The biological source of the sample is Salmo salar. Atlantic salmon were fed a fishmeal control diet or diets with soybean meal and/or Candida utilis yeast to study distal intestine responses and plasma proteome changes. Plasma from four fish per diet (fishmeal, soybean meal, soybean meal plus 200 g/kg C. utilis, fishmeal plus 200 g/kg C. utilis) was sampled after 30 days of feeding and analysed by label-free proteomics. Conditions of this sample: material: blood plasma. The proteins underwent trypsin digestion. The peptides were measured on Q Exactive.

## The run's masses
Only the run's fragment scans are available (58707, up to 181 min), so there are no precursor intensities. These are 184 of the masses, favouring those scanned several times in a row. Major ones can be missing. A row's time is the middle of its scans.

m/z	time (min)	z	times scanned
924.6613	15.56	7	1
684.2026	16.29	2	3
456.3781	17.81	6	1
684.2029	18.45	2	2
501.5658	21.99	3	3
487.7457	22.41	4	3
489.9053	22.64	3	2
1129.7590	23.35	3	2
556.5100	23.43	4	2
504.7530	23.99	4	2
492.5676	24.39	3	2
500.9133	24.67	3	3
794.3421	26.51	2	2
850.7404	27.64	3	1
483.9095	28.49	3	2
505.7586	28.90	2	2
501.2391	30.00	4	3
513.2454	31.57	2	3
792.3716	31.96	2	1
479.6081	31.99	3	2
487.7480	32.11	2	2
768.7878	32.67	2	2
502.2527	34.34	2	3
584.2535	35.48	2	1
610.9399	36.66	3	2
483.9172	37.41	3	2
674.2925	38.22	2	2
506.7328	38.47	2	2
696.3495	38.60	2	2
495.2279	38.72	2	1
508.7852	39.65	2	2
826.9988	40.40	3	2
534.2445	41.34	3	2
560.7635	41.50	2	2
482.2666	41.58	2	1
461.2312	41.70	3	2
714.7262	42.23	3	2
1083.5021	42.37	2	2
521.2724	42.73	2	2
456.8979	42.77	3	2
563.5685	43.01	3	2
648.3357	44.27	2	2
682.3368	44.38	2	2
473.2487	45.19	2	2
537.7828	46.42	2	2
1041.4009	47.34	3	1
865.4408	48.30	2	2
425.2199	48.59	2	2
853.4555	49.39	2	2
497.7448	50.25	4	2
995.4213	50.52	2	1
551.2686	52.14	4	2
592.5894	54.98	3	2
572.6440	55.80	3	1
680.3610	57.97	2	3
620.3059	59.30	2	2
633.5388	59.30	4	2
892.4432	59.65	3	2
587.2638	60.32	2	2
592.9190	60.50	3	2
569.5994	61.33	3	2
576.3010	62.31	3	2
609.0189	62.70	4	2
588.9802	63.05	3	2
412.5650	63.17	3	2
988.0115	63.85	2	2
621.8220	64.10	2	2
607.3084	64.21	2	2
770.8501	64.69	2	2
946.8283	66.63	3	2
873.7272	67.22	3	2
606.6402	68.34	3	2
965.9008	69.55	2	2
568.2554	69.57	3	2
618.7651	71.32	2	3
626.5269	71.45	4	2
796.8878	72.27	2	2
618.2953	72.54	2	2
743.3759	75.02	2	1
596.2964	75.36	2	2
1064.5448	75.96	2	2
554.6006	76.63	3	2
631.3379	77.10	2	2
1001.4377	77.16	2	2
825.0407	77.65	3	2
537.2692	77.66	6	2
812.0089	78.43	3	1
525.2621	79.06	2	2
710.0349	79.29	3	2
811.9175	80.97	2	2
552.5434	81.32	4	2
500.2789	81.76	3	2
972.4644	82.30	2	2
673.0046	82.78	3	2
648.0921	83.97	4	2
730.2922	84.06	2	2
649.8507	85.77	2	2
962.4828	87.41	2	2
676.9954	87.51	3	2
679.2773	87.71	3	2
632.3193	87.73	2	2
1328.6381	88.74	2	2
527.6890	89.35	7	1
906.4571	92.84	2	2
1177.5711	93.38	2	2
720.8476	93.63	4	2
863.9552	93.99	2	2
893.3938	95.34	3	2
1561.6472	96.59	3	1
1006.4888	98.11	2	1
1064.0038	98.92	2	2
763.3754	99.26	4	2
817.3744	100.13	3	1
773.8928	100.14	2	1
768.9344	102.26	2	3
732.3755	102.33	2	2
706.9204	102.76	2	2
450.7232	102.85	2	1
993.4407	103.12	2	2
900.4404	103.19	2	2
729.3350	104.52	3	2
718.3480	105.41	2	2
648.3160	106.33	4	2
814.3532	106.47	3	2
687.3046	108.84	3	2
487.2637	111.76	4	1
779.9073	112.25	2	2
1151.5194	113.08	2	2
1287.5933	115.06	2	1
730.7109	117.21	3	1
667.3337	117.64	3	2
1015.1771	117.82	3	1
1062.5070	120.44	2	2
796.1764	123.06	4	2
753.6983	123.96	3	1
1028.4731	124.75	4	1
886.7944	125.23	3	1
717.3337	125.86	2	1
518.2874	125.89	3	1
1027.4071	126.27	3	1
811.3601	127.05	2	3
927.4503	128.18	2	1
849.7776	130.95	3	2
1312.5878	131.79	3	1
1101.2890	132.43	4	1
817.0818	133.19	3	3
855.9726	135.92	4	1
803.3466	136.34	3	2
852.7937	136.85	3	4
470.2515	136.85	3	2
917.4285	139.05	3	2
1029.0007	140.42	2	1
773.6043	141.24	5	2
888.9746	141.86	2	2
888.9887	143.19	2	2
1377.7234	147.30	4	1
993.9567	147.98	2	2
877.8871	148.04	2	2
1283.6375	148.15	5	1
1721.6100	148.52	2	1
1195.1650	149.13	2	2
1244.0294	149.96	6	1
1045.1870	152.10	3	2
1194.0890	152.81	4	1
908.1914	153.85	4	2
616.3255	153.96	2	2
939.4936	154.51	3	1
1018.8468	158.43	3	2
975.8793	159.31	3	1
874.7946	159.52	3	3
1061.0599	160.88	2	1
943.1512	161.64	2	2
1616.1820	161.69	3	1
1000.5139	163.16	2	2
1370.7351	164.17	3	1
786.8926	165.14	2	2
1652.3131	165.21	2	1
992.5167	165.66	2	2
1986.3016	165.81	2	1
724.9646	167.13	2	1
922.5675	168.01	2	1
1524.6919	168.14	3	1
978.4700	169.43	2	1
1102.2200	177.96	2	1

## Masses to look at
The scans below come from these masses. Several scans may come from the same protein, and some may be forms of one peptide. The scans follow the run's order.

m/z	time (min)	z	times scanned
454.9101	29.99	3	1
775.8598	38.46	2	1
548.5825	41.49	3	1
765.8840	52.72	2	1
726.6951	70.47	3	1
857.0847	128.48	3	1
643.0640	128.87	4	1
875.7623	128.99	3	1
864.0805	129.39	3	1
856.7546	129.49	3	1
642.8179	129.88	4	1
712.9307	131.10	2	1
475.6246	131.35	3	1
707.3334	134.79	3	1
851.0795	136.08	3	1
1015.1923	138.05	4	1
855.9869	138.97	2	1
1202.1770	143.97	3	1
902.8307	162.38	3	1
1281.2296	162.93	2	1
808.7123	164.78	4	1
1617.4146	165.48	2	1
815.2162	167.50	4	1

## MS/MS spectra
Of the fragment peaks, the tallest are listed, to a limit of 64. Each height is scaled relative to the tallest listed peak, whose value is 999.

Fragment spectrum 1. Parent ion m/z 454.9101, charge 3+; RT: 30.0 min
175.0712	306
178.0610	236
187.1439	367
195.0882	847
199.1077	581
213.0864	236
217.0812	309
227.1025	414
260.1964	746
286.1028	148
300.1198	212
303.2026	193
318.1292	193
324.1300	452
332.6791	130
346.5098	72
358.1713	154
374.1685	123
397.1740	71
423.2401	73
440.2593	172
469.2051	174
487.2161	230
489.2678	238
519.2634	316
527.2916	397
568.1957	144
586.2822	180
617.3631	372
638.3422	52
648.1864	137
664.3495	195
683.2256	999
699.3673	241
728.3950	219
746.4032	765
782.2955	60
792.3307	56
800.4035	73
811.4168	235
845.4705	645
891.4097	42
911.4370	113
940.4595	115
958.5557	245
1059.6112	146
Sequences that fit:
#1 SSETLVEKNDLK [0.99]
Labelled peaks:
ion	m/z
y6	746.4032
y2	260.1964
y7	845.4705
y5	617.3631
b2	175.0712
y8	958.5557
y4	489.2678
int. EKND	487.2161
y6-H2O	728.3950
int. SET-H2O	300.1198
int. SET	318.1292
int. KND	358.1713
b3-H2O	286.1028
y9	1059.6112
y7++	423.2401
y11++	638.3422

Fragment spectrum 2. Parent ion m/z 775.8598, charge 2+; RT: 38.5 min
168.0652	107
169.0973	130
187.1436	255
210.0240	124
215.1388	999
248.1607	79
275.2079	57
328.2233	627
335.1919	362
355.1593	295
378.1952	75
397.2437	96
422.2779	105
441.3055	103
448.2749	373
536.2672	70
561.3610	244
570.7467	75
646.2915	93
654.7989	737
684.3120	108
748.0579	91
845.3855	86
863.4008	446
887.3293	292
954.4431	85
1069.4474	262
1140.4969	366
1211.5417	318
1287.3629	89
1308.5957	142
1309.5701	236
Sequences that fit:
#1 ELPAADQC(+57.02)EDFKK [0.99]
Labelled peaks:
ion	m/z
a2	215.1388
y11++	654.7989
y9	1140.4969
y10	1211.5417
int. PAAD	355.1593
y8	1069.4474
y11	1308.5957
int. PA	169.0973
y3	422.2779
y11-NH3++	646.2915
y7	954.4431
y9++	570.7467
y2	275.2079

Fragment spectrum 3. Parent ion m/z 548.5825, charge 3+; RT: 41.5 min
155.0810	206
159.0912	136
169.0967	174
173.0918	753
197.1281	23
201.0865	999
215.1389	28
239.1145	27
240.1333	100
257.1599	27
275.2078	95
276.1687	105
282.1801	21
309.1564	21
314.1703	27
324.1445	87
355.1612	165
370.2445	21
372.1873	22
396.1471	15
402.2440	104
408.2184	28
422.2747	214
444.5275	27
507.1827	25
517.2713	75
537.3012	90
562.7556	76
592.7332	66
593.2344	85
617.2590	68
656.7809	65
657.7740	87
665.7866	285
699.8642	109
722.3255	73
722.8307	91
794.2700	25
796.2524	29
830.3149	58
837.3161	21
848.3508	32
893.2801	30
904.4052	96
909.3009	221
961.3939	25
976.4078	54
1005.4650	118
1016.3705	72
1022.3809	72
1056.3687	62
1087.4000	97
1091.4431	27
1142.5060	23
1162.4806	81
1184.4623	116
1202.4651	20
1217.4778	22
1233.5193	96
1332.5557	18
Against scan 2, the neutral mass is about 93.02 Da heavier. Recurring here: scan 2's y2 and y3. Shifted by that mass, divided by the ion's charge: that scan's y8 to 1162.4806 (y9 here), y9 to 1233.5193 (y10 here), y9++ to 617.2590 (y10++ here).
Sequences that fit:
#1 AELPAADQC(+57.02)EDFKK with a sodium ion in place of a proton (+21.982 Da) (unlocalised) [0.90]
Labelled peaks:
ion	m/z
b2	201.0865
a2	173.0918
y11++	665.7866
y3	422.2747
int. PA	169.0967
int. PAAD	355.1612
int. FK	276.1687
int. PAA	240.1333
y10	1233.5193
y2	275.2078
y12++ 13C	722.8307
y4	537.3012
y9	1162.4806
y12++	722.3255
y10++	617.2590
y11-H2O++	656.7809
y7	976.4078
y6	848.3508
y8	1091.4431
b3	314.1703
int. LPA	282.1801

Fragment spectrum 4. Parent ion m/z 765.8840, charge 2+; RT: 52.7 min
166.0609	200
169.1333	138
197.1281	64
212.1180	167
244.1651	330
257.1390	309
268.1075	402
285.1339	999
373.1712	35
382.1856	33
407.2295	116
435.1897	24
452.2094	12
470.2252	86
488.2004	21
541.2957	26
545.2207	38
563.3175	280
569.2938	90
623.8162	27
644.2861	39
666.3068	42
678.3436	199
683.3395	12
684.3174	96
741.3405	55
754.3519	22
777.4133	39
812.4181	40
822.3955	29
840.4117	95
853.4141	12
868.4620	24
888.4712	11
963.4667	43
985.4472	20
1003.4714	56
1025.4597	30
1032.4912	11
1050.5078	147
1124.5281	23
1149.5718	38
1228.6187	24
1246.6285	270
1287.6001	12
Sequences that fit: unidentified

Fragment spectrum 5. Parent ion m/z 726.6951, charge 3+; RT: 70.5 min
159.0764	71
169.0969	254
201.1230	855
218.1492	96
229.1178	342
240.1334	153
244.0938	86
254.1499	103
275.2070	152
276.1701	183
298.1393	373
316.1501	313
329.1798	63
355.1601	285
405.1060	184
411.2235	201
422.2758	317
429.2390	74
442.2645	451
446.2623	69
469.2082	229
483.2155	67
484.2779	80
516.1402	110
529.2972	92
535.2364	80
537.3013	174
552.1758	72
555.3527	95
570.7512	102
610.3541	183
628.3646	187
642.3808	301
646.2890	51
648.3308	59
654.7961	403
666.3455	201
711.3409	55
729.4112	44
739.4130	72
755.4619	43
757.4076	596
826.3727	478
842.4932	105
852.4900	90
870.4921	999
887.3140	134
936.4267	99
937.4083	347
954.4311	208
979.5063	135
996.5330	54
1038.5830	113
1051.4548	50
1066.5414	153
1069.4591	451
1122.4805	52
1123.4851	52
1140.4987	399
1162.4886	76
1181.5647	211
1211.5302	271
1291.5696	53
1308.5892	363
Against scan 2, the neutral mass is about 627.36 Da heavier. Shared peaks include scan 2's y3, y7, y8, y9, y9++, y10, y11 and y11++.
Sequences that fit:
#1 DLSLKAELPAADQC(+57.02)EDFKK [0.99]
Labelled peaks:
ion	m/z
b8	870.4921
a2	201.1230
b7	757.4076
y6	826.3727
y8	1069.4591
int. LKAE	442.2645
y11++	654.7961
y9	1140.4987
b3-H2O	298.1393
y11	1308.5892
y7-NH3	937.4083
b2	229.1178
y3	422.2758
b3	316.1501
int. PAAD	355.1601
y10	1211.5302
int. PA	169.0969
y7-NH3++	469.2082
y7	954.4311
y5	666.3455
b4-H2O	411.2235
b6	628.3646
int. C(+57.02)ED	405.1060
b6-H2O	610.3541
int. FK	276.1701
y4	537.3013
int. PAA	240.1334
y2	275.2070
b10	1038.5830
a8	842.4932
y9++	570.7512
y7-H2O	936.4267
b8-H2O	852.4900
int. DQ	244.0938
b9++	484.2779
y8++	535.2364
b4	429.2390
int. C(+57.02)EDF	552.1758
int. PAADQ	483.2155
int. KAE	329.1798
y5-H2O	648.3308
y12++	711.3409
y11-NH3	1291.5696
y9-H2O 13C	1123.4851
y9-H2O	1122.4805
y11-NH3++	646.2890
y8-H2O	1051.4548
a7	729.4112

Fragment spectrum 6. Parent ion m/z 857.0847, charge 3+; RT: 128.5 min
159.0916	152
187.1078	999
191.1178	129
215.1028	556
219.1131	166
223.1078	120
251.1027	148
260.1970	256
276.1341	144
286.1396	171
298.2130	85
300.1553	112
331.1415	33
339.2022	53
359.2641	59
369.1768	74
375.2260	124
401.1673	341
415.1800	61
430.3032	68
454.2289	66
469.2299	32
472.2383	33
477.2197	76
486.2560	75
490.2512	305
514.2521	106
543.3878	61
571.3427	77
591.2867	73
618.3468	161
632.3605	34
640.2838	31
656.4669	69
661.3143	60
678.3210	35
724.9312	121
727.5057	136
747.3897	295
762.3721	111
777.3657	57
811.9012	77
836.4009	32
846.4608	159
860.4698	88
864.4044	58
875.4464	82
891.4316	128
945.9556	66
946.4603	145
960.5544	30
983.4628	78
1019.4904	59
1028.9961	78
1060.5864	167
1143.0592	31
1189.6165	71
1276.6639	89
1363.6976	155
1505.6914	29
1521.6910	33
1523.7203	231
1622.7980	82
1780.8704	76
Sequences that fit:
#1 DVADLFQSAVC(+57.02)SSETLVEKN(+0.98)DLK [0.99]
Labelled peaks:
ion	m/z
a2	187.1078
b2	215.1028
b4	401.1673
y4	490.2512
y6	747.3897
y2	260.1970
y13	1523.7203
b3	286.1396
y9	1060.5864
y5	618.3468
y7	846.4608
y12	1363.6976
y17-NH3++	946.4603
int. FQ	276.1341
y3	375.2260
int. ADL	300.1553
y13++	762.3721
b5	514.2521
y11	1276.6639
y14	1622.7980
y14++	811.9012
y16	1780.8704
a5	486.2560
y17-H2O++	945.9556
b6	661.3143
y18-H2O++	1019.4904
y4-H2O	472.2383
int. AVC(+57.02)	331.1415

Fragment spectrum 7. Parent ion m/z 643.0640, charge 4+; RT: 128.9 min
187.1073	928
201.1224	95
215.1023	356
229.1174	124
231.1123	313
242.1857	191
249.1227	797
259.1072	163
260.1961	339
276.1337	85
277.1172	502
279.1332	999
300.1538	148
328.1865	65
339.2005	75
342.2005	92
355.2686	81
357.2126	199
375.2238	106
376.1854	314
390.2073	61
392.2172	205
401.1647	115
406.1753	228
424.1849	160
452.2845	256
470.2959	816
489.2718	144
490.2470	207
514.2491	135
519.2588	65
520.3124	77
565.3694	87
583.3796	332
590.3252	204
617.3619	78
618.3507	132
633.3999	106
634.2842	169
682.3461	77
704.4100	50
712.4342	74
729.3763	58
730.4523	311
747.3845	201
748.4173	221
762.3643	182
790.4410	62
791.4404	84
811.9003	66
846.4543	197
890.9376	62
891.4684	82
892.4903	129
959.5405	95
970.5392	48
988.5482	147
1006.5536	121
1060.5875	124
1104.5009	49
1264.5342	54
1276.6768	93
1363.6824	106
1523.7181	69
The same neutral mass as scan 6, at another charge and at about the same time. Recurring here: that scan's y6, y7, y9, y11, y12, y13, y13++ and y14++.
Sequences that fit:
#1 DVADLFQSAVC(+57.02)SSETLVEKN(+0.98)DLK [0.98]
Labelled peaks:
ion	m/z
a2	187.1073
int. LVEK	470.2959
b2	215.1023
y2	260.1961
int. DLF	376.1854
y4	490.2470
y6	747.3845
y3-H2O	357.2126
y7	846.4543
y2-H2O	242.1857
y13++	762.3643
int. ADL	300.1538
b5	514.2491
y5	618.3507
y9	1060.5875
b4	401.1647
y3	375.2238
y12	1363.6824
y8	959.5405
y11	1276.6768
int. LVE	342.2005
y12++	682.3461
y13	1523.7181
y14++	811.9003
y16++	890.9376
y6-H2O	729.3763

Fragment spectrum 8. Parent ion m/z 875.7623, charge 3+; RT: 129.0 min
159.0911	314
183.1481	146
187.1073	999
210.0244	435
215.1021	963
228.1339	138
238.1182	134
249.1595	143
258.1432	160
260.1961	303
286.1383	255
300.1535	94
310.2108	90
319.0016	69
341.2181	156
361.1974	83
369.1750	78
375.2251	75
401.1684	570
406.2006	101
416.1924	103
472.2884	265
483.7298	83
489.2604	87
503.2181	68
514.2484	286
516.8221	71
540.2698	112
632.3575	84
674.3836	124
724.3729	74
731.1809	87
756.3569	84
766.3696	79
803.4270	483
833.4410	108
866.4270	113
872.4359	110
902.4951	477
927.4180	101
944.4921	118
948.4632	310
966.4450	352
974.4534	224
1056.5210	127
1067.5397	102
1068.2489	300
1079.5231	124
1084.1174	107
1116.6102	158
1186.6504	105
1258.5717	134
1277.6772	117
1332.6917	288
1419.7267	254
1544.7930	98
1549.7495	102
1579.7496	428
Relative to scan 6, this peptide measures about 56.03 Da heavier. Shared peaks include scan 6's b2, b3, b4, b5, y2 and y3. Moved by the same mass: scan 6's y5 to 674.3836, y6 to 803.4270, y7 to 902.4951, y9 to 1116.6102, y11 to 1332.6917.
Sequences that fit:
#1 DVADLFQSAVC(+57.02)SSETLVEK(+57.02)NDLK [0.75]
#2 another sequence or form [0.25]
Labelled peaks:
ion	m/z
a2	187.1073
b2	215.1021
b4	401.1684
y6	803.4270
y7	902.4951
y13	1579.7496
y2	260.1961
y11	1332.6917
b5	514.2484
b3	286.1383
y12	1419.7267
y17-NH3++	974.4534
a3	258.1432
y9	1116.6102
y18++	1056.5210
y5	674.3836
y15-H2O++	866.4270
int. ADL	300.1535
y4	489.2604
y3	375.2251

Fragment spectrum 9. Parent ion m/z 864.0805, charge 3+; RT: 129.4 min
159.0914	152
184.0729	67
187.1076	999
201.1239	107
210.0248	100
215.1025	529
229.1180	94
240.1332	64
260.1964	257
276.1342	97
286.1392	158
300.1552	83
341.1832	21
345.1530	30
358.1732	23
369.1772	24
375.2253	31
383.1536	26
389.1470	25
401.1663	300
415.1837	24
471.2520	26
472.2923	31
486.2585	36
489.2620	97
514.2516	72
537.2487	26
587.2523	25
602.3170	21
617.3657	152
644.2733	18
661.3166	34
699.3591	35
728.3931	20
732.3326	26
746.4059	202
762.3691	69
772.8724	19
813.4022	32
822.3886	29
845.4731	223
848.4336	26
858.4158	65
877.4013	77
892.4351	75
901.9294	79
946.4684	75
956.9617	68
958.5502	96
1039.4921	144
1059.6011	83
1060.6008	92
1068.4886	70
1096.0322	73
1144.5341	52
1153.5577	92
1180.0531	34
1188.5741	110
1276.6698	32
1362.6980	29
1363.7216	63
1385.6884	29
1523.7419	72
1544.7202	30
Relative to scan 6, the neutral mass is about 20.99 Da heavier. Shared peaks include that scan's b2, b3, b4, b5, b6, y2 and y3. Shifted by that mass, divided by the ion's charge: scan 6's y13 to 1544.7202, y13++ to 772.8724, y14++ to 822.3886.
Sequences that fit:
#1 DVADLFQSAVC(+57.02)SSETLVEKNDLK with a sodium ion in place of a proton (+21.982 Da); the site is not settled [0.90]
Labelled peaks:
ion	m/z
a2	187.1076
b2	215.1025
b4	401.1663
y2	260.1964
y7	845.4731
y6	746.4059
b3	286.1392
y5	617.3657
y21++	1188.5741
int. DL-CO	201.1239
y4	489.2620
int. FQ	276.1342
y8	958.5502
int. DL	229.1180
y9 13C	1060.6008
y9	1059.6011
int. ADL	300.1552
y16-H2O++	892.4351
b5	514.2516
y17-NH3++	956.9617
p-NH3+++	858.4158
y20-NH3++	1144.5341
a5	486.2585
y21-NH3++	1180.0531
b6	661.3166
y14-H2O++	813.4022
y3	375.2253
y13	1544.7202
y14++	822.3886
b4-H2O	383.1536
y4-H2O	471.2520
int. KND	358.1732
y6-H2O	728.3931
y13++	772.8724

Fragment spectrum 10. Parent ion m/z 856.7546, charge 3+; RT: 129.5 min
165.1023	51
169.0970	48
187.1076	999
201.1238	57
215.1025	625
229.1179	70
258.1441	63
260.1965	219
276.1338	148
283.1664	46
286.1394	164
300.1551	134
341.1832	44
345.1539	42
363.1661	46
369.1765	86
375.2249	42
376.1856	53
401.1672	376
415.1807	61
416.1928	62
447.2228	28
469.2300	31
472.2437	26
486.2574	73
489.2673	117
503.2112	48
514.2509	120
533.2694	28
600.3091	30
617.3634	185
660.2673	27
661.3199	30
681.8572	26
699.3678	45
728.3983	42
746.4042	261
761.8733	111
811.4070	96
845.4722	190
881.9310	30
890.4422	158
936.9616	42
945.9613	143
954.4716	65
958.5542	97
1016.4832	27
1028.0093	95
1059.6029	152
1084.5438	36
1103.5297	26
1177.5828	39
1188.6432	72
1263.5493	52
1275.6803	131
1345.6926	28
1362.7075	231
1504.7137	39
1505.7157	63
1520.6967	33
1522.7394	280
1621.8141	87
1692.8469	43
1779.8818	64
Against scan 7, the neutral mass is about 0.98 Da lighter. The peaks in common include that scan's b2, b4, b5, y2 and y3. Moved by the same mass: scan 7's y4 to 489.2673, y5 to 617.3634, y6 to 746.4042, y7 to 845.4722, y8 to 958.5542.
Sequences that fit:
#1 DVADLFQSAVC(+57.02)SSETLVEKNDLK [0.99]
Labelled peaks:
ion	m/z
a2	187.1076
b2	215.1025
b4	401.1672
y13	1522.7394
y6	746.4042
y12	1362.7075
y2	260.1965
y7	845.4722
y5	617.3634
b3	286.1394
y16++	890.4422
y9	1059.6029
int. FQ	276.1338
y17-NH3++	945.9613
int. ADL	300.1551
y11	1275.6803
b5	514.2509
y4	489.2673
y13++	761.8733
y8	958.5542
y14++	811.4070
y18++	1028.0093
y14	1621.8141
a5	486.2574
y10	1188.6432
int. DL	229.1179
y17++	954.4716
y16	1779.8818
y13-NH3	1505.7157
a3	258.1441
int. DL-CO	201.1238
int. DLF	376.1856
int. FQS	363.1661
y15	1692.8469
y3	375.2249
int. FQS-H2O	345.1539
y6-H2O	728.3983
y21++	1177.5828
y19++	1084.5438
y16-NH3++	881.9310
b6	661.3199
int. ADLF	447.2228
y12-NH3	1345.6926
y4-NH3	472.2437
y12++	681.8572

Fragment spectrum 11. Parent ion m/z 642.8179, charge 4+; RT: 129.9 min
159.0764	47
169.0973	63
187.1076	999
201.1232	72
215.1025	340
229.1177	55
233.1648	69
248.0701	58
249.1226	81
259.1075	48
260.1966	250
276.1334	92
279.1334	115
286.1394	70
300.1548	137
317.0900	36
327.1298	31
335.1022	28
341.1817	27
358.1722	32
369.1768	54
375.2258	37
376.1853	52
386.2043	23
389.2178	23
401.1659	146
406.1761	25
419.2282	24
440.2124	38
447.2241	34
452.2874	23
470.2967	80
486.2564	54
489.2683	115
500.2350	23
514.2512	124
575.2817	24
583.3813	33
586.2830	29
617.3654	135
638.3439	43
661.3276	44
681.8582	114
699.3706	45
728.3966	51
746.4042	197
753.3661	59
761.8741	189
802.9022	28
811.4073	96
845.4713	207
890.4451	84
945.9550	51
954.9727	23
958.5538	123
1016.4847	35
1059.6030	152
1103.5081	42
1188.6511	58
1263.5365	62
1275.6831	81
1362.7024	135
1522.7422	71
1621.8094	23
The same neutral mass as scan 10, in a different charge state and at about the same time. The peaks in common include scan 10's y11, y12, y12++, y13, y13++, y14, y14++ and y16++.
Sequences that fit:
#1 DVADLFQSAVC(+57.02)SSETLVEKNDLK [0.99]
Labelled peaks:
ion	m/z
a2	187.1076
b2	215.1025
y2	260.1966
y7	845.4713
y6	746.4042
y13++	761.8741
y9	1059.6030
b4	401.1659
int. ADL	300.1548
y12	1362.7024
y5	617.3654
b5	514.2512
y8	958.5538
y4	489.2683
y12++	681.8582
y14++	811.4073
int. FQ	276.1334
y16++	890.4451
y11	1275.6831
int. LVEK	470.2967
int. DL-CO	201.1232
y13	1522.7422
b3	286.1394
y13-NH3++	753.3661
int. C(+57.02)S	248.0701
y10	1188.6511
int. DL	229.1177
a5	486.2564
int. DLF	376.1853
y17-NH3++	945.9550
y6-H2O	728.3966
int. SA	159.0764
y11++	638.3439
y3	375.2258
int. C(+57.02)SS-H2O	317.0900
int. ADLF	447.2241
int. KND	358.1722
y14-NH3++	802.9022
int. C(+57.02)SS	335.1022
int. QSAV	386.2043
y14	1621.8094
int. LFQ	389.2178

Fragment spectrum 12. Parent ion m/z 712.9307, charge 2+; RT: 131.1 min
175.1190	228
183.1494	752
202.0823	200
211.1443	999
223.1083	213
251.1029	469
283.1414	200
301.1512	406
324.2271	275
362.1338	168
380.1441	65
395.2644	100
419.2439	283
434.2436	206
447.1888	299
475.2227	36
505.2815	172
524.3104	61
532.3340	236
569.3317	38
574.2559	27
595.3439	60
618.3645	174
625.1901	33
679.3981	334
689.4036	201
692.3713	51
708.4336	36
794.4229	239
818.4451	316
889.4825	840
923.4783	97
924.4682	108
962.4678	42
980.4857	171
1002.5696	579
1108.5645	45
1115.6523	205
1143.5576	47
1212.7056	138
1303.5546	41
Sequences that fit:
#1 LVPLIAEALAMGVK [0.99]
Labelled peaks:
ion	m/z
y9	889.4825
y10	1002.5696
y8	818.4451
int. PLI	324.2271
y4	434.2436
y11	1115.6523
y7	689.4036
y6	618.3645
y5	505.2815
y12	1212.7056
int. PLIA	395.2644
int. PLIAE	524.3104
int. PLIAEA	595.3439

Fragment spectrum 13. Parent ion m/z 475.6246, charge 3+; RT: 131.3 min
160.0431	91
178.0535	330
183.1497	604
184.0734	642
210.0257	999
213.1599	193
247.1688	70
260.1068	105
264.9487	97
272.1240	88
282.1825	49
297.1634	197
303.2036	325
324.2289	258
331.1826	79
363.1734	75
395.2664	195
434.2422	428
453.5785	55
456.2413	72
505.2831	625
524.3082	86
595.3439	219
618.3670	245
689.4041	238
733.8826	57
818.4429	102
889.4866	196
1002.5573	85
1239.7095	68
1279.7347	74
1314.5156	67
The same neutral mass as scan 12, at another charge and at about the same time. The peaks in common include that scan's y4, y5, y6, y7, y8, y9 and y10.
Sequences that fit:
#1 LVPLIAEALAMGVK [0.99]
Labelled peaks:
ion	m/z
y5	505.2831
y4	434.2422
y3	303.2036
int. PLI	324.2289
y6	618.3670
y7	689.4041
int. PLIAEA	595.3439
y9	889.4866
int. PLIA	395.2664
b2	213.1599
int. AMG	260.1068
y8	818.4429
int. AEA	272.1240
int. PLIAE	524.3082
y10	1002.5573

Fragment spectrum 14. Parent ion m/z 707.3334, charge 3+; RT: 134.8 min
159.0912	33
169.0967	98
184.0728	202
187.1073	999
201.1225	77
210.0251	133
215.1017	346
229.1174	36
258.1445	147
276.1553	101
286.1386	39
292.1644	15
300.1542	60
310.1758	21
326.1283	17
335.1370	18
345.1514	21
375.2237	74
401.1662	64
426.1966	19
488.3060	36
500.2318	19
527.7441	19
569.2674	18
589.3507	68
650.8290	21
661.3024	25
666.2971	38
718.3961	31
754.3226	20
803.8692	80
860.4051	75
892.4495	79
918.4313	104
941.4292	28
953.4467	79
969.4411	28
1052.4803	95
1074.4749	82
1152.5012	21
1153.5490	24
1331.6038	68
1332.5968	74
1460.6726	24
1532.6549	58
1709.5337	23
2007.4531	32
Sequences that fit: not identified

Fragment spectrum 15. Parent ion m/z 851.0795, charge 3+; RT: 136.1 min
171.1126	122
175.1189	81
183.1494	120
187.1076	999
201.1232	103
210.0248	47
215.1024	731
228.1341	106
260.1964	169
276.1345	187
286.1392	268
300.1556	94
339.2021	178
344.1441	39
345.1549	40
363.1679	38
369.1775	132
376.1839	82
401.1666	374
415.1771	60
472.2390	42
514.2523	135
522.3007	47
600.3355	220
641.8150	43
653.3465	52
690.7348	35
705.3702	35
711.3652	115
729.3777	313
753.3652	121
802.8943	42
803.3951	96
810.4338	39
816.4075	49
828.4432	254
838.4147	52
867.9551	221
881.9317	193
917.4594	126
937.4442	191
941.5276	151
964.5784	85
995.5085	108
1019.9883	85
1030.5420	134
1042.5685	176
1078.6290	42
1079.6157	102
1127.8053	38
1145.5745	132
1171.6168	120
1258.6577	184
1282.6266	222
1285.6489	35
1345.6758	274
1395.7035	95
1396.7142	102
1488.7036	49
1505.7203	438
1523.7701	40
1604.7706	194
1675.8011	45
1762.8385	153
Compared with scan 10, this peptide measures about 17.03 Da lighter. Shared peaks include that scan's b2, b3, b4, b5 and y2. Shifted by that mass: scan 10's y4 to 472.2390, y5 to 600.3355, y6 to 729.3777, y7 to 828.4432, y8 to 941.5276.
Sequences that fit:
#1 DVADLFQSAVC(+57.02)SSETLVEKN(-17.03)DLK [0.75]
#2 another sequence or form [0.25]
Labelled peaks:
ion	m/z
a2	187.1076
b2	215.1024
y13	1505.7203
b4	401.1666
y6	729.3777
y12	1345.6758
b3	286.1392
y7	828.4432
y5	600.3355
y14	1604.7706
y16++	881.9317
y17-NH3++	937.4442
int. FQ	276.1345
y11	1258.6577
y9	1042.5685
y2	260.1964
y16	1762.8385
y8	941.5276
b5	514.2523
int. VA	171.1126
y13++	753.3652
y10	1171.6168
y6-H2O	711.3652
int. ADL	300.1556
int. DLF	376.1839
y15++	838.4147
y13-NH3	1488.7036
y15	1675.8011
y14++	802.8943
y4	472.2390
int. FQS-H2O	345.1549
y7-H2O	810.4338
int. FQS	363.1679

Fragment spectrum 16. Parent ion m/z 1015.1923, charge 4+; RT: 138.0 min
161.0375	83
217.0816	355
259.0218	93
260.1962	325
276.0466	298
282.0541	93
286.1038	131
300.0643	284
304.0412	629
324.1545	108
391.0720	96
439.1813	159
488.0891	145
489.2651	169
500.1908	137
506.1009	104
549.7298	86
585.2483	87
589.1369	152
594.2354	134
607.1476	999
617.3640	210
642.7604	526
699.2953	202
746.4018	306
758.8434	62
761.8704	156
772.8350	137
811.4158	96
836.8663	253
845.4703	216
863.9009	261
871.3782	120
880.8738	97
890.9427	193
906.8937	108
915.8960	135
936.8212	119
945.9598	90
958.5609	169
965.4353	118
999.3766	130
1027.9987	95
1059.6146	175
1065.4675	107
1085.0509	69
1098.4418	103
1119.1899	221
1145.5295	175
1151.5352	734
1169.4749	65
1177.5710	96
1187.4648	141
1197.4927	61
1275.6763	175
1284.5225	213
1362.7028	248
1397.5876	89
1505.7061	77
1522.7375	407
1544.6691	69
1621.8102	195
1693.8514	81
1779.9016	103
Sequences that fit: unidentified

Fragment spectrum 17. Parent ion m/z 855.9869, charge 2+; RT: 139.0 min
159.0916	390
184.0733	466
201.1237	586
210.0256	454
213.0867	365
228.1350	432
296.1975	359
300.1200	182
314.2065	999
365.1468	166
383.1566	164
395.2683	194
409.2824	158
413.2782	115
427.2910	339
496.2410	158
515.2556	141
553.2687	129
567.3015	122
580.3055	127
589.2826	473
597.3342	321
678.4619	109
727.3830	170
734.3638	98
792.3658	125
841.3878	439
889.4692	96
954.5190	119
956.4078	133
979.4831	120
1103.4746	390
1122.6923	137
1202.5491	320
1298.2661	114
Sequences that fit:
#1 SLILVGLAQNLPDSTLG [0.85]
#2 another sequence or form [0.15]
Labelled peaks:
ion	m/z
b3	314.2065
b2	201.1237
y6	589.2826
b3-H2O	296.1975
b4	427.2910
int. PDS	300.1200
b4-H2O	409.2824
b11	1122.6923
b7-H2O	678.4619

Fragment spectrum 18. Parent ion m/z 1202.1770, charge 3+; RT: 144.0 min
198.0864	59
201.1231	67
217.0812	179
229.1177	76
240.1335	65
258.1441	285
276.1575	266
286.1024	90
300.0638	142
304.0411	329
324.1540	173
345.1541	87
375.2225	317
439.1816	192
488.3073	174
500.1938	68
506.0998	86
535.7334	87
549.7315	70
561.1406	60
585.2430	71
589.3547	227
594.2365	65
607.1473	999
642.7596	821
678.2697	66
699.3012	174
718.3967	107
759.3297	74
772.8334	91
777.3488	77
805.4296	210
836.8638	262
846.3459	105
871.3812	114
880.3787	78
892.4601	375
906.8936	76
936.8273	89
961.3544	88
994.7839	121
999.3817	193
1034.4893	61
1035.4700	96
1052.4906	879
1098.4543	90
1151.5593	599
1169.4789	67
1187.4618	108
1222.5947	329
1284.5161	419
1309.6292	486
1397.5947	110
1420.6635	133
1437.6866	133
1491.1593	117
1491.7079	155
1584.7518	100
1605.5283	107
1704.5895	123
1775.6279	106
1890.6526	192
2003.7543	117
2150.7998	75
Sequences that fit:
#1 C(+57.02)C(+57.02)SDTPPEDC(+57.02)ERDVADLFQSAVC(+57.02)SSETLVEK [0.90]
Labelled peaks:
ion	m/z
y9	1052.4906
y10	1151.5593
y12	1309.6292
y8	892.4601
y11	1222.5947
y3	375.2225
y2-H2O	258.1441
y2	276.1575
y5	589.3547
y7	805.4296
int. PPED	439.1816
b16-NH3	1890.6526
int. DT	217.0812
y4	488.3073
int. PPE	324.1540
y13	1437.6866
y13-NH3	1420.6635
b14-NH3	1704.5895
b17-NH3	2003.7543
y6	718.3967
b13-NH3	1605.5283
b15-NH3	1775.6279
y14	1584.7518
y9-NH3	1035.4700
int. DL	229.1177
b18-NH3	2150.7998
int. DL-CO	201.1231
y9-H2O	1034.4893

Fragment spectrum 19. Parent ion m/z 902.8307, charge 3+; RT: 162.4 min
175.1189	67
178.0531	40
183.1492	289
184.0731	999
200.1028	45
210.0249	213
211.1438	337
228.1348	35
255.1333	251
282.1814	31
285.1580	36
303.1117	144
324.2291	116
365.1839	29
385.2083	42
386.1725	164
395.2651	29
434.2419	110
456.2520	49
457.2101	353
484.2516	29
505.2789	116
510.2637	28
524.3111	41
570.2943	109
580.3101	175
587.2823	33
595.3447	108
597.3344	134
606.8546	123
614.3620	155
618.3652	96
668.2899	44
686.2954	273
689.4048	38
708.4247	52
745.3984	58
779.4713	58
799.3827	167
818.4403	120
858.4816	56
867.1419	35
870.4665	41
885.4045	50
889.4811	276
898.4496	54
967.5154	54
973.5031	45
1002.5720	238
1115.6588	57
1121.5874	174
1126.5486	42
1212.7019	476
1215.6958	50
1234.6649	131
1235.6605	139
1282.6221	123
Against scan 13, the neutral mass is about 1281.62 Da heavier. Recurring here: that scan's y4, y5, y6, y7, y8, y9 and y10.
Sequences that fit:
#1 GLAQNLPDSTLGDLVPLIAEALAMGVK [0.90]
Labelled peaks:
ion	m/z
y12	1212.7019
y9	889.4811
y10	1002.5720
b6-NH3	580.3101
b6	597.3344
b13	1282.6221
y12++	606.8546
y8	818.4403
y5	505.2789
int. PLI	324.2291
y4	434.2419
int. PLIAEA	595.3447
y6	618.3652
y11	1115.6588
int. GDLV	385.2083
int. PLIAE	524.3111
y7	689.4048
b5	484.2516
int. PLIA	395.2651

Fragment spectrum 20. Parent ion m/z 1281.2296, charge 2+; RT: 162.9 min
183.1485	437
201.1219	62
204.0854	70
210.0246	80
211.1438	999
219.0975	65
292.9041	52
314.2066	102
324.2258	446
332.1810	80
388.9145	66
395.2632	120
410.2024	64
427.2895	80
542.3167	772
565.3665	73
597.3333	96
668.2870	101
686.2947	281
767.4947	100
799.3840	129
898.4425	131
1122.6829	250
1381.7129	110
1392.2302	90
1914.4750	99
Against scan 17, this peptide measures about 850.49 Da heavier. The peaks in common include that scan's b2, b3, b4 and b11.
Sequences that fit:
#1 SLILVGLAQNLPDSTLGDLVPLIAE [0.90]
Labelled peaks:
ion	m/z
y5	542.3167
int. PLI	324.2258
b11	1122.6829
int. PLIA	395.2632
b3	314.2066
b8	767.4947
y3	332.1810
b4	427.2895
b6-H2O	565.3665
y2	219.0975
b2	201.1219

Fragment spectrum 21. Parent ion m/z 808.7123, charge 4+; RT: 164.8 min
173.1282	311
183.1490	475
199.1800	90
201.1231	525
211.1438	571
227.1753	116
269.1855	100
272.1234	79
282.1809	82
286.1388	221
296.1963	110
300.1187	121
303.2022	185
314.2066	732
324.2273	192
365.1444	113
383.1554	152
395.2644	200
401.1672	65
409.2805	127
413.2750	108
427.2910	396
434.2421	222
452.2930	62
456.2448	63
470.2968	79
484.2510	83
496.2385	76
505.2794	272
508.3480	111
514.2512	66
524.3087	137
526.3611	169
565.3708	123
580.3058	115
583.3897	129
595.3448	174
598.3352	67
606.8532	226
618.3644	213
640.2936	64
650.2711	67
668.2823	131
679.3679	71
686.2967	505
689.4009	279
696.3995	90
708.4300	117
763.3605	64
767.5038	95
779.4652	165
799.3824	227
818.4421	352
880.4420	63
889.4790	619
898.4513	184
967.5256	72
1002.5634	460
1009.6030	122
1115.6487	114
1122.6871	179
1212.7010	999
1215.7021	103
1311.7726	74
Compared with scan 19, this peptide measures about 525.35 Da heavier. Recurring here: that scan's y6, y7, y8, y9, y10, y11, y12 and y12++. Moved by the same mass: scan 19's b5 to 1009.6030 (b10 here), b6 to 1122.6871 (b11 here).
Sequences that fit:
#1 SLILVGLAQNLPDSTLGDLVPLIAEALAMGVK [0.99]
Labelled peaks:
ion	m/z
y12	1212.7010
b3	314.2066
y9	889.4790
int. LP	211.1438
b2	201.1231
int. LP-CO	183.1490
y10	1002.5634
b4	427.2910
y8	818.4421
a2	173.1282
y7	689.4009
y5	505.2794
y12++	606.8532
y4	434.2421
int. LGD	286.1388
y6	618.3644
int. PLIA	395.2644
int. PLI	324.2273
y3	303.2022
b11	1122.6871
int. PLIAEA	595.3448
b5	526.3611
int. PLIAE	524.3087
b4-H2O	409.2805
b6-H2O	565.3708
b10	1009.6030
int. PDS	300.1187
int. LI	227.1753
y11	1115.6487
b5-H2O	508.3480
b3-H2O	296.1963
b8	767.5038
int. LI-CO	199.1800
int. AEA	272.1234
y13	1311.7726
y12-NH3++	598.3352
int. PDSTL	514.2512
int. PDST	401.1672

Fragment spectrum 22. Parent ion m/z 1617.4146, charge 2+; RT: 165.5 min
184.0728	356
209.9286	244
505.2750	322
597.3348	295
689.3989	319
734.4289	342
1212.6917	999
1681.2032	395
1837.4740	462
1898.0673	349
Sequences that fit:
#1 SLILVGLAQNLPDSTLGDLVPLIAEALAMGVK via the M+2 peak [0.30]
#2 SLILVGLAQN(+0.98)LPDSTLGDLVPLIAEALAMGVK via the M+1 peak [0.25]
#3 another sequence or form [0.45]
Deamidation and a 13C precursor both add about 1 Da.
Labelled peaks (best match):
ion	m/z
y12	1212.6917
y19	1898.0673
y5	505.2750
y7	689.3989

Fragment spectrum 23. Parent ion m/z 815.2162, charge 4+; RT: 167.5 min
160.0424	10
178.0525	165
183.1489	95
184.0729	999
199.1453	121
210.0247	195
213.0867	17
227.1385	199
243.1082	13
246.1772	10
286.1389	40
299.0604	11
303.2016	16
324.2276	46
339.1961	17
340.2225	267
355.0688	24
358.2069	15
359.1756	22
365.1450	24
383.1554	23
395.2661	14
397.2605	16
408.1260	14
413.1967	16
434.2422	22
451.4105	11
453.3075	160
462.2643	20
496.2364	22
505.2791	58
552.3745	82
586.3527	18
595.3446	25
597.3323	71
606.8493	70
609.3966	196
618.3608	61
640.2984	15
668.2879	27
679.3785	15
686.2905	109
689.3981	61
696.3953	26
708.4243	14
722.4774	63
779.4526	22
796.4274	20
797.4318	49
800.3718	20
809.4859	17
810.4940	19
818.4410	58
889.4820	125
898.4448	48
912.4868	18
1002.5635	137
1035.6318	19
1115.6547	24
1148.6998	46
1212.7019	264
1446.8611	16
Relative to scan 21, this peptide measures about 26.02 Da heavier. The peaks in common include scan 21's y6, y7, y8, y9, y10, y11, y12 and y12++. Shifted by that mass: scan 21's b2 to 227.1385, b3 to 340.2225, b4 to 453.3075, b5 to 552.3745, b11 to 1148.6998.
Sequences that fit:
#1 (+26.02)-SLILVGLAQNLPDSTLGDLVPLIAEALAMGVK [0.90]
Labelled peaks:
ion	m/z
b3	340.2225
y12	1212.7019
b2	227.1385
b6	609.3966
b4	453.3075
y10	1002.5635
y9	889.4820
a2	199.1453
b5	552.3745
y12++	606.8493
b7	722.4774
y6	618.3608
y7	689.3981
y5	505.2791
y8	818.4410
int. PLI	324.2276
b11	1148.6998
int. LGD	286.1389
int. PLIAEA	595.3446
y11	1115.6547
y4	434.2422
int. AMGV	359.1756
int. PD	213.0867
y3	303.2016
int. PLIA	395.2661
int. QN	243.1082
y2	246.1772

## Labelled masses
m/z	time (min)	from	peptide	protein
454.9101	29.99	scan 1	SSETLVEKNDLK	alb1 (or a close relative)
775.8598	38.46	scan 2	ELPAADQC(+57.02)EDFKK	alb1 (or a close relative)
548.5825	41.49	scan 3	AELPAADQC(+57.02)EDFKK + a sodium ion in place of a proton (+21.982 Da) (site open)	alb1 (or a close relative)
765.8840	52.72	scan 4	unassigned	-
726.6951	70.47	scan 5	DLSLKAELPAADQC(+57.02)EDFKK	alb1 (or a close relative)
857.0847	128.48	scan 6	DVADLFQSAVC(+57.02)SSETLVEKN(+0.98)DLK	alb1 (or a close relative)
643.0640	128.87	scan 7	DVADLFQSAVC(+57.02)SSETLVEKN(+0.98)DLK	alb1 (or a close relative)
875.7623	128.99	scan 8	DVADLFQSAVC(+57.02)SSETLVEK(+57.02)NDLK (uncertain)	alb1 (or a close relative), if the peptide is right
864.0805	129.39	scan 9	DVADLFQSAVC(+57.02)SSETLVEKNDLK with a sodium ion in place of a proton (+21.982 Da) (unlocalised)	alb1 (or a close relative)
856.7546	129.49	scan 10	DVADLFQSAVC(+57.02)SSETLVEKNDLK	alb1 (or a close relative)
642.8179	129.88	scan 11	DVADLFQSAVC(+57.02)SSETLVEKNDLK	alb1 (or a close relative)
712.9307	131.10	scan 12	LVPLIAEALAMGVK	alb1 (or a close relative)
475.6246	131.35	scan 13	LVPLIAEALAMGVK	alb1 (or a close relative)
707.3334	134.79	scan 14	unassigned	-
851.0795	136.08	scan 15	DVADLFQSAVC(+57.02)SSETLVEKN(-17.03)DLK (uncertain)	alb1 (or a close relative), if the peptide is right
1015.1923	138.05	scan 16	unassigned	-
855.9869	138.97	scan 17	SLILVGLAQNLPDSTLG	alb1 (or a close relative)
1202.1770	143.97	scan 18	C(+57.02)C(+57.02)SDTPPEDC(+57.02)ERDVADLFQSAVC(+57.02)SSETLVEK	alb1 (or a close relative)
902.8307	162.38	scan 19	GLAQNLPDSTLGDLVPLIAEALAMGVK	alb1 (or a close relative)
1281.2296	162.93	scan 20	SLILVGLAQNLPDSTLGDLVPLIAE	alb1 (or a close relative)
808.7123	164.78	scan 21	SLILVGLAQNLPDSTLGDLVPLIAEALAMGVK	alb1 (or a close relative)
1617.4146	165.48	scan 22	SLILVGLAQNLPDSTLGDLVPLIAEALAMGVK via the M+2 peak (only a guess)	alb1 (or a close relative), if the peptide is right
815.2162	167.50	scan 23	(+26.02)-SLILVGLAQNLPDSTLGDLVPLIAEALAMGVK	alb1 (or a close relative)

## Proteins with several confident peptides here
- Scans 1, 2, 3, 5, 6, 7, 9, 10, 11, 12, 13, 17, 18, 19, 20, 21 and 23: 11 peptides of Albumin 1 (alb1, P21848). These scans cover residues 39-105 and 129-147 of its 608 residues. Each could also come from a close relative. Scans 8, 15 and 22 may belong here too.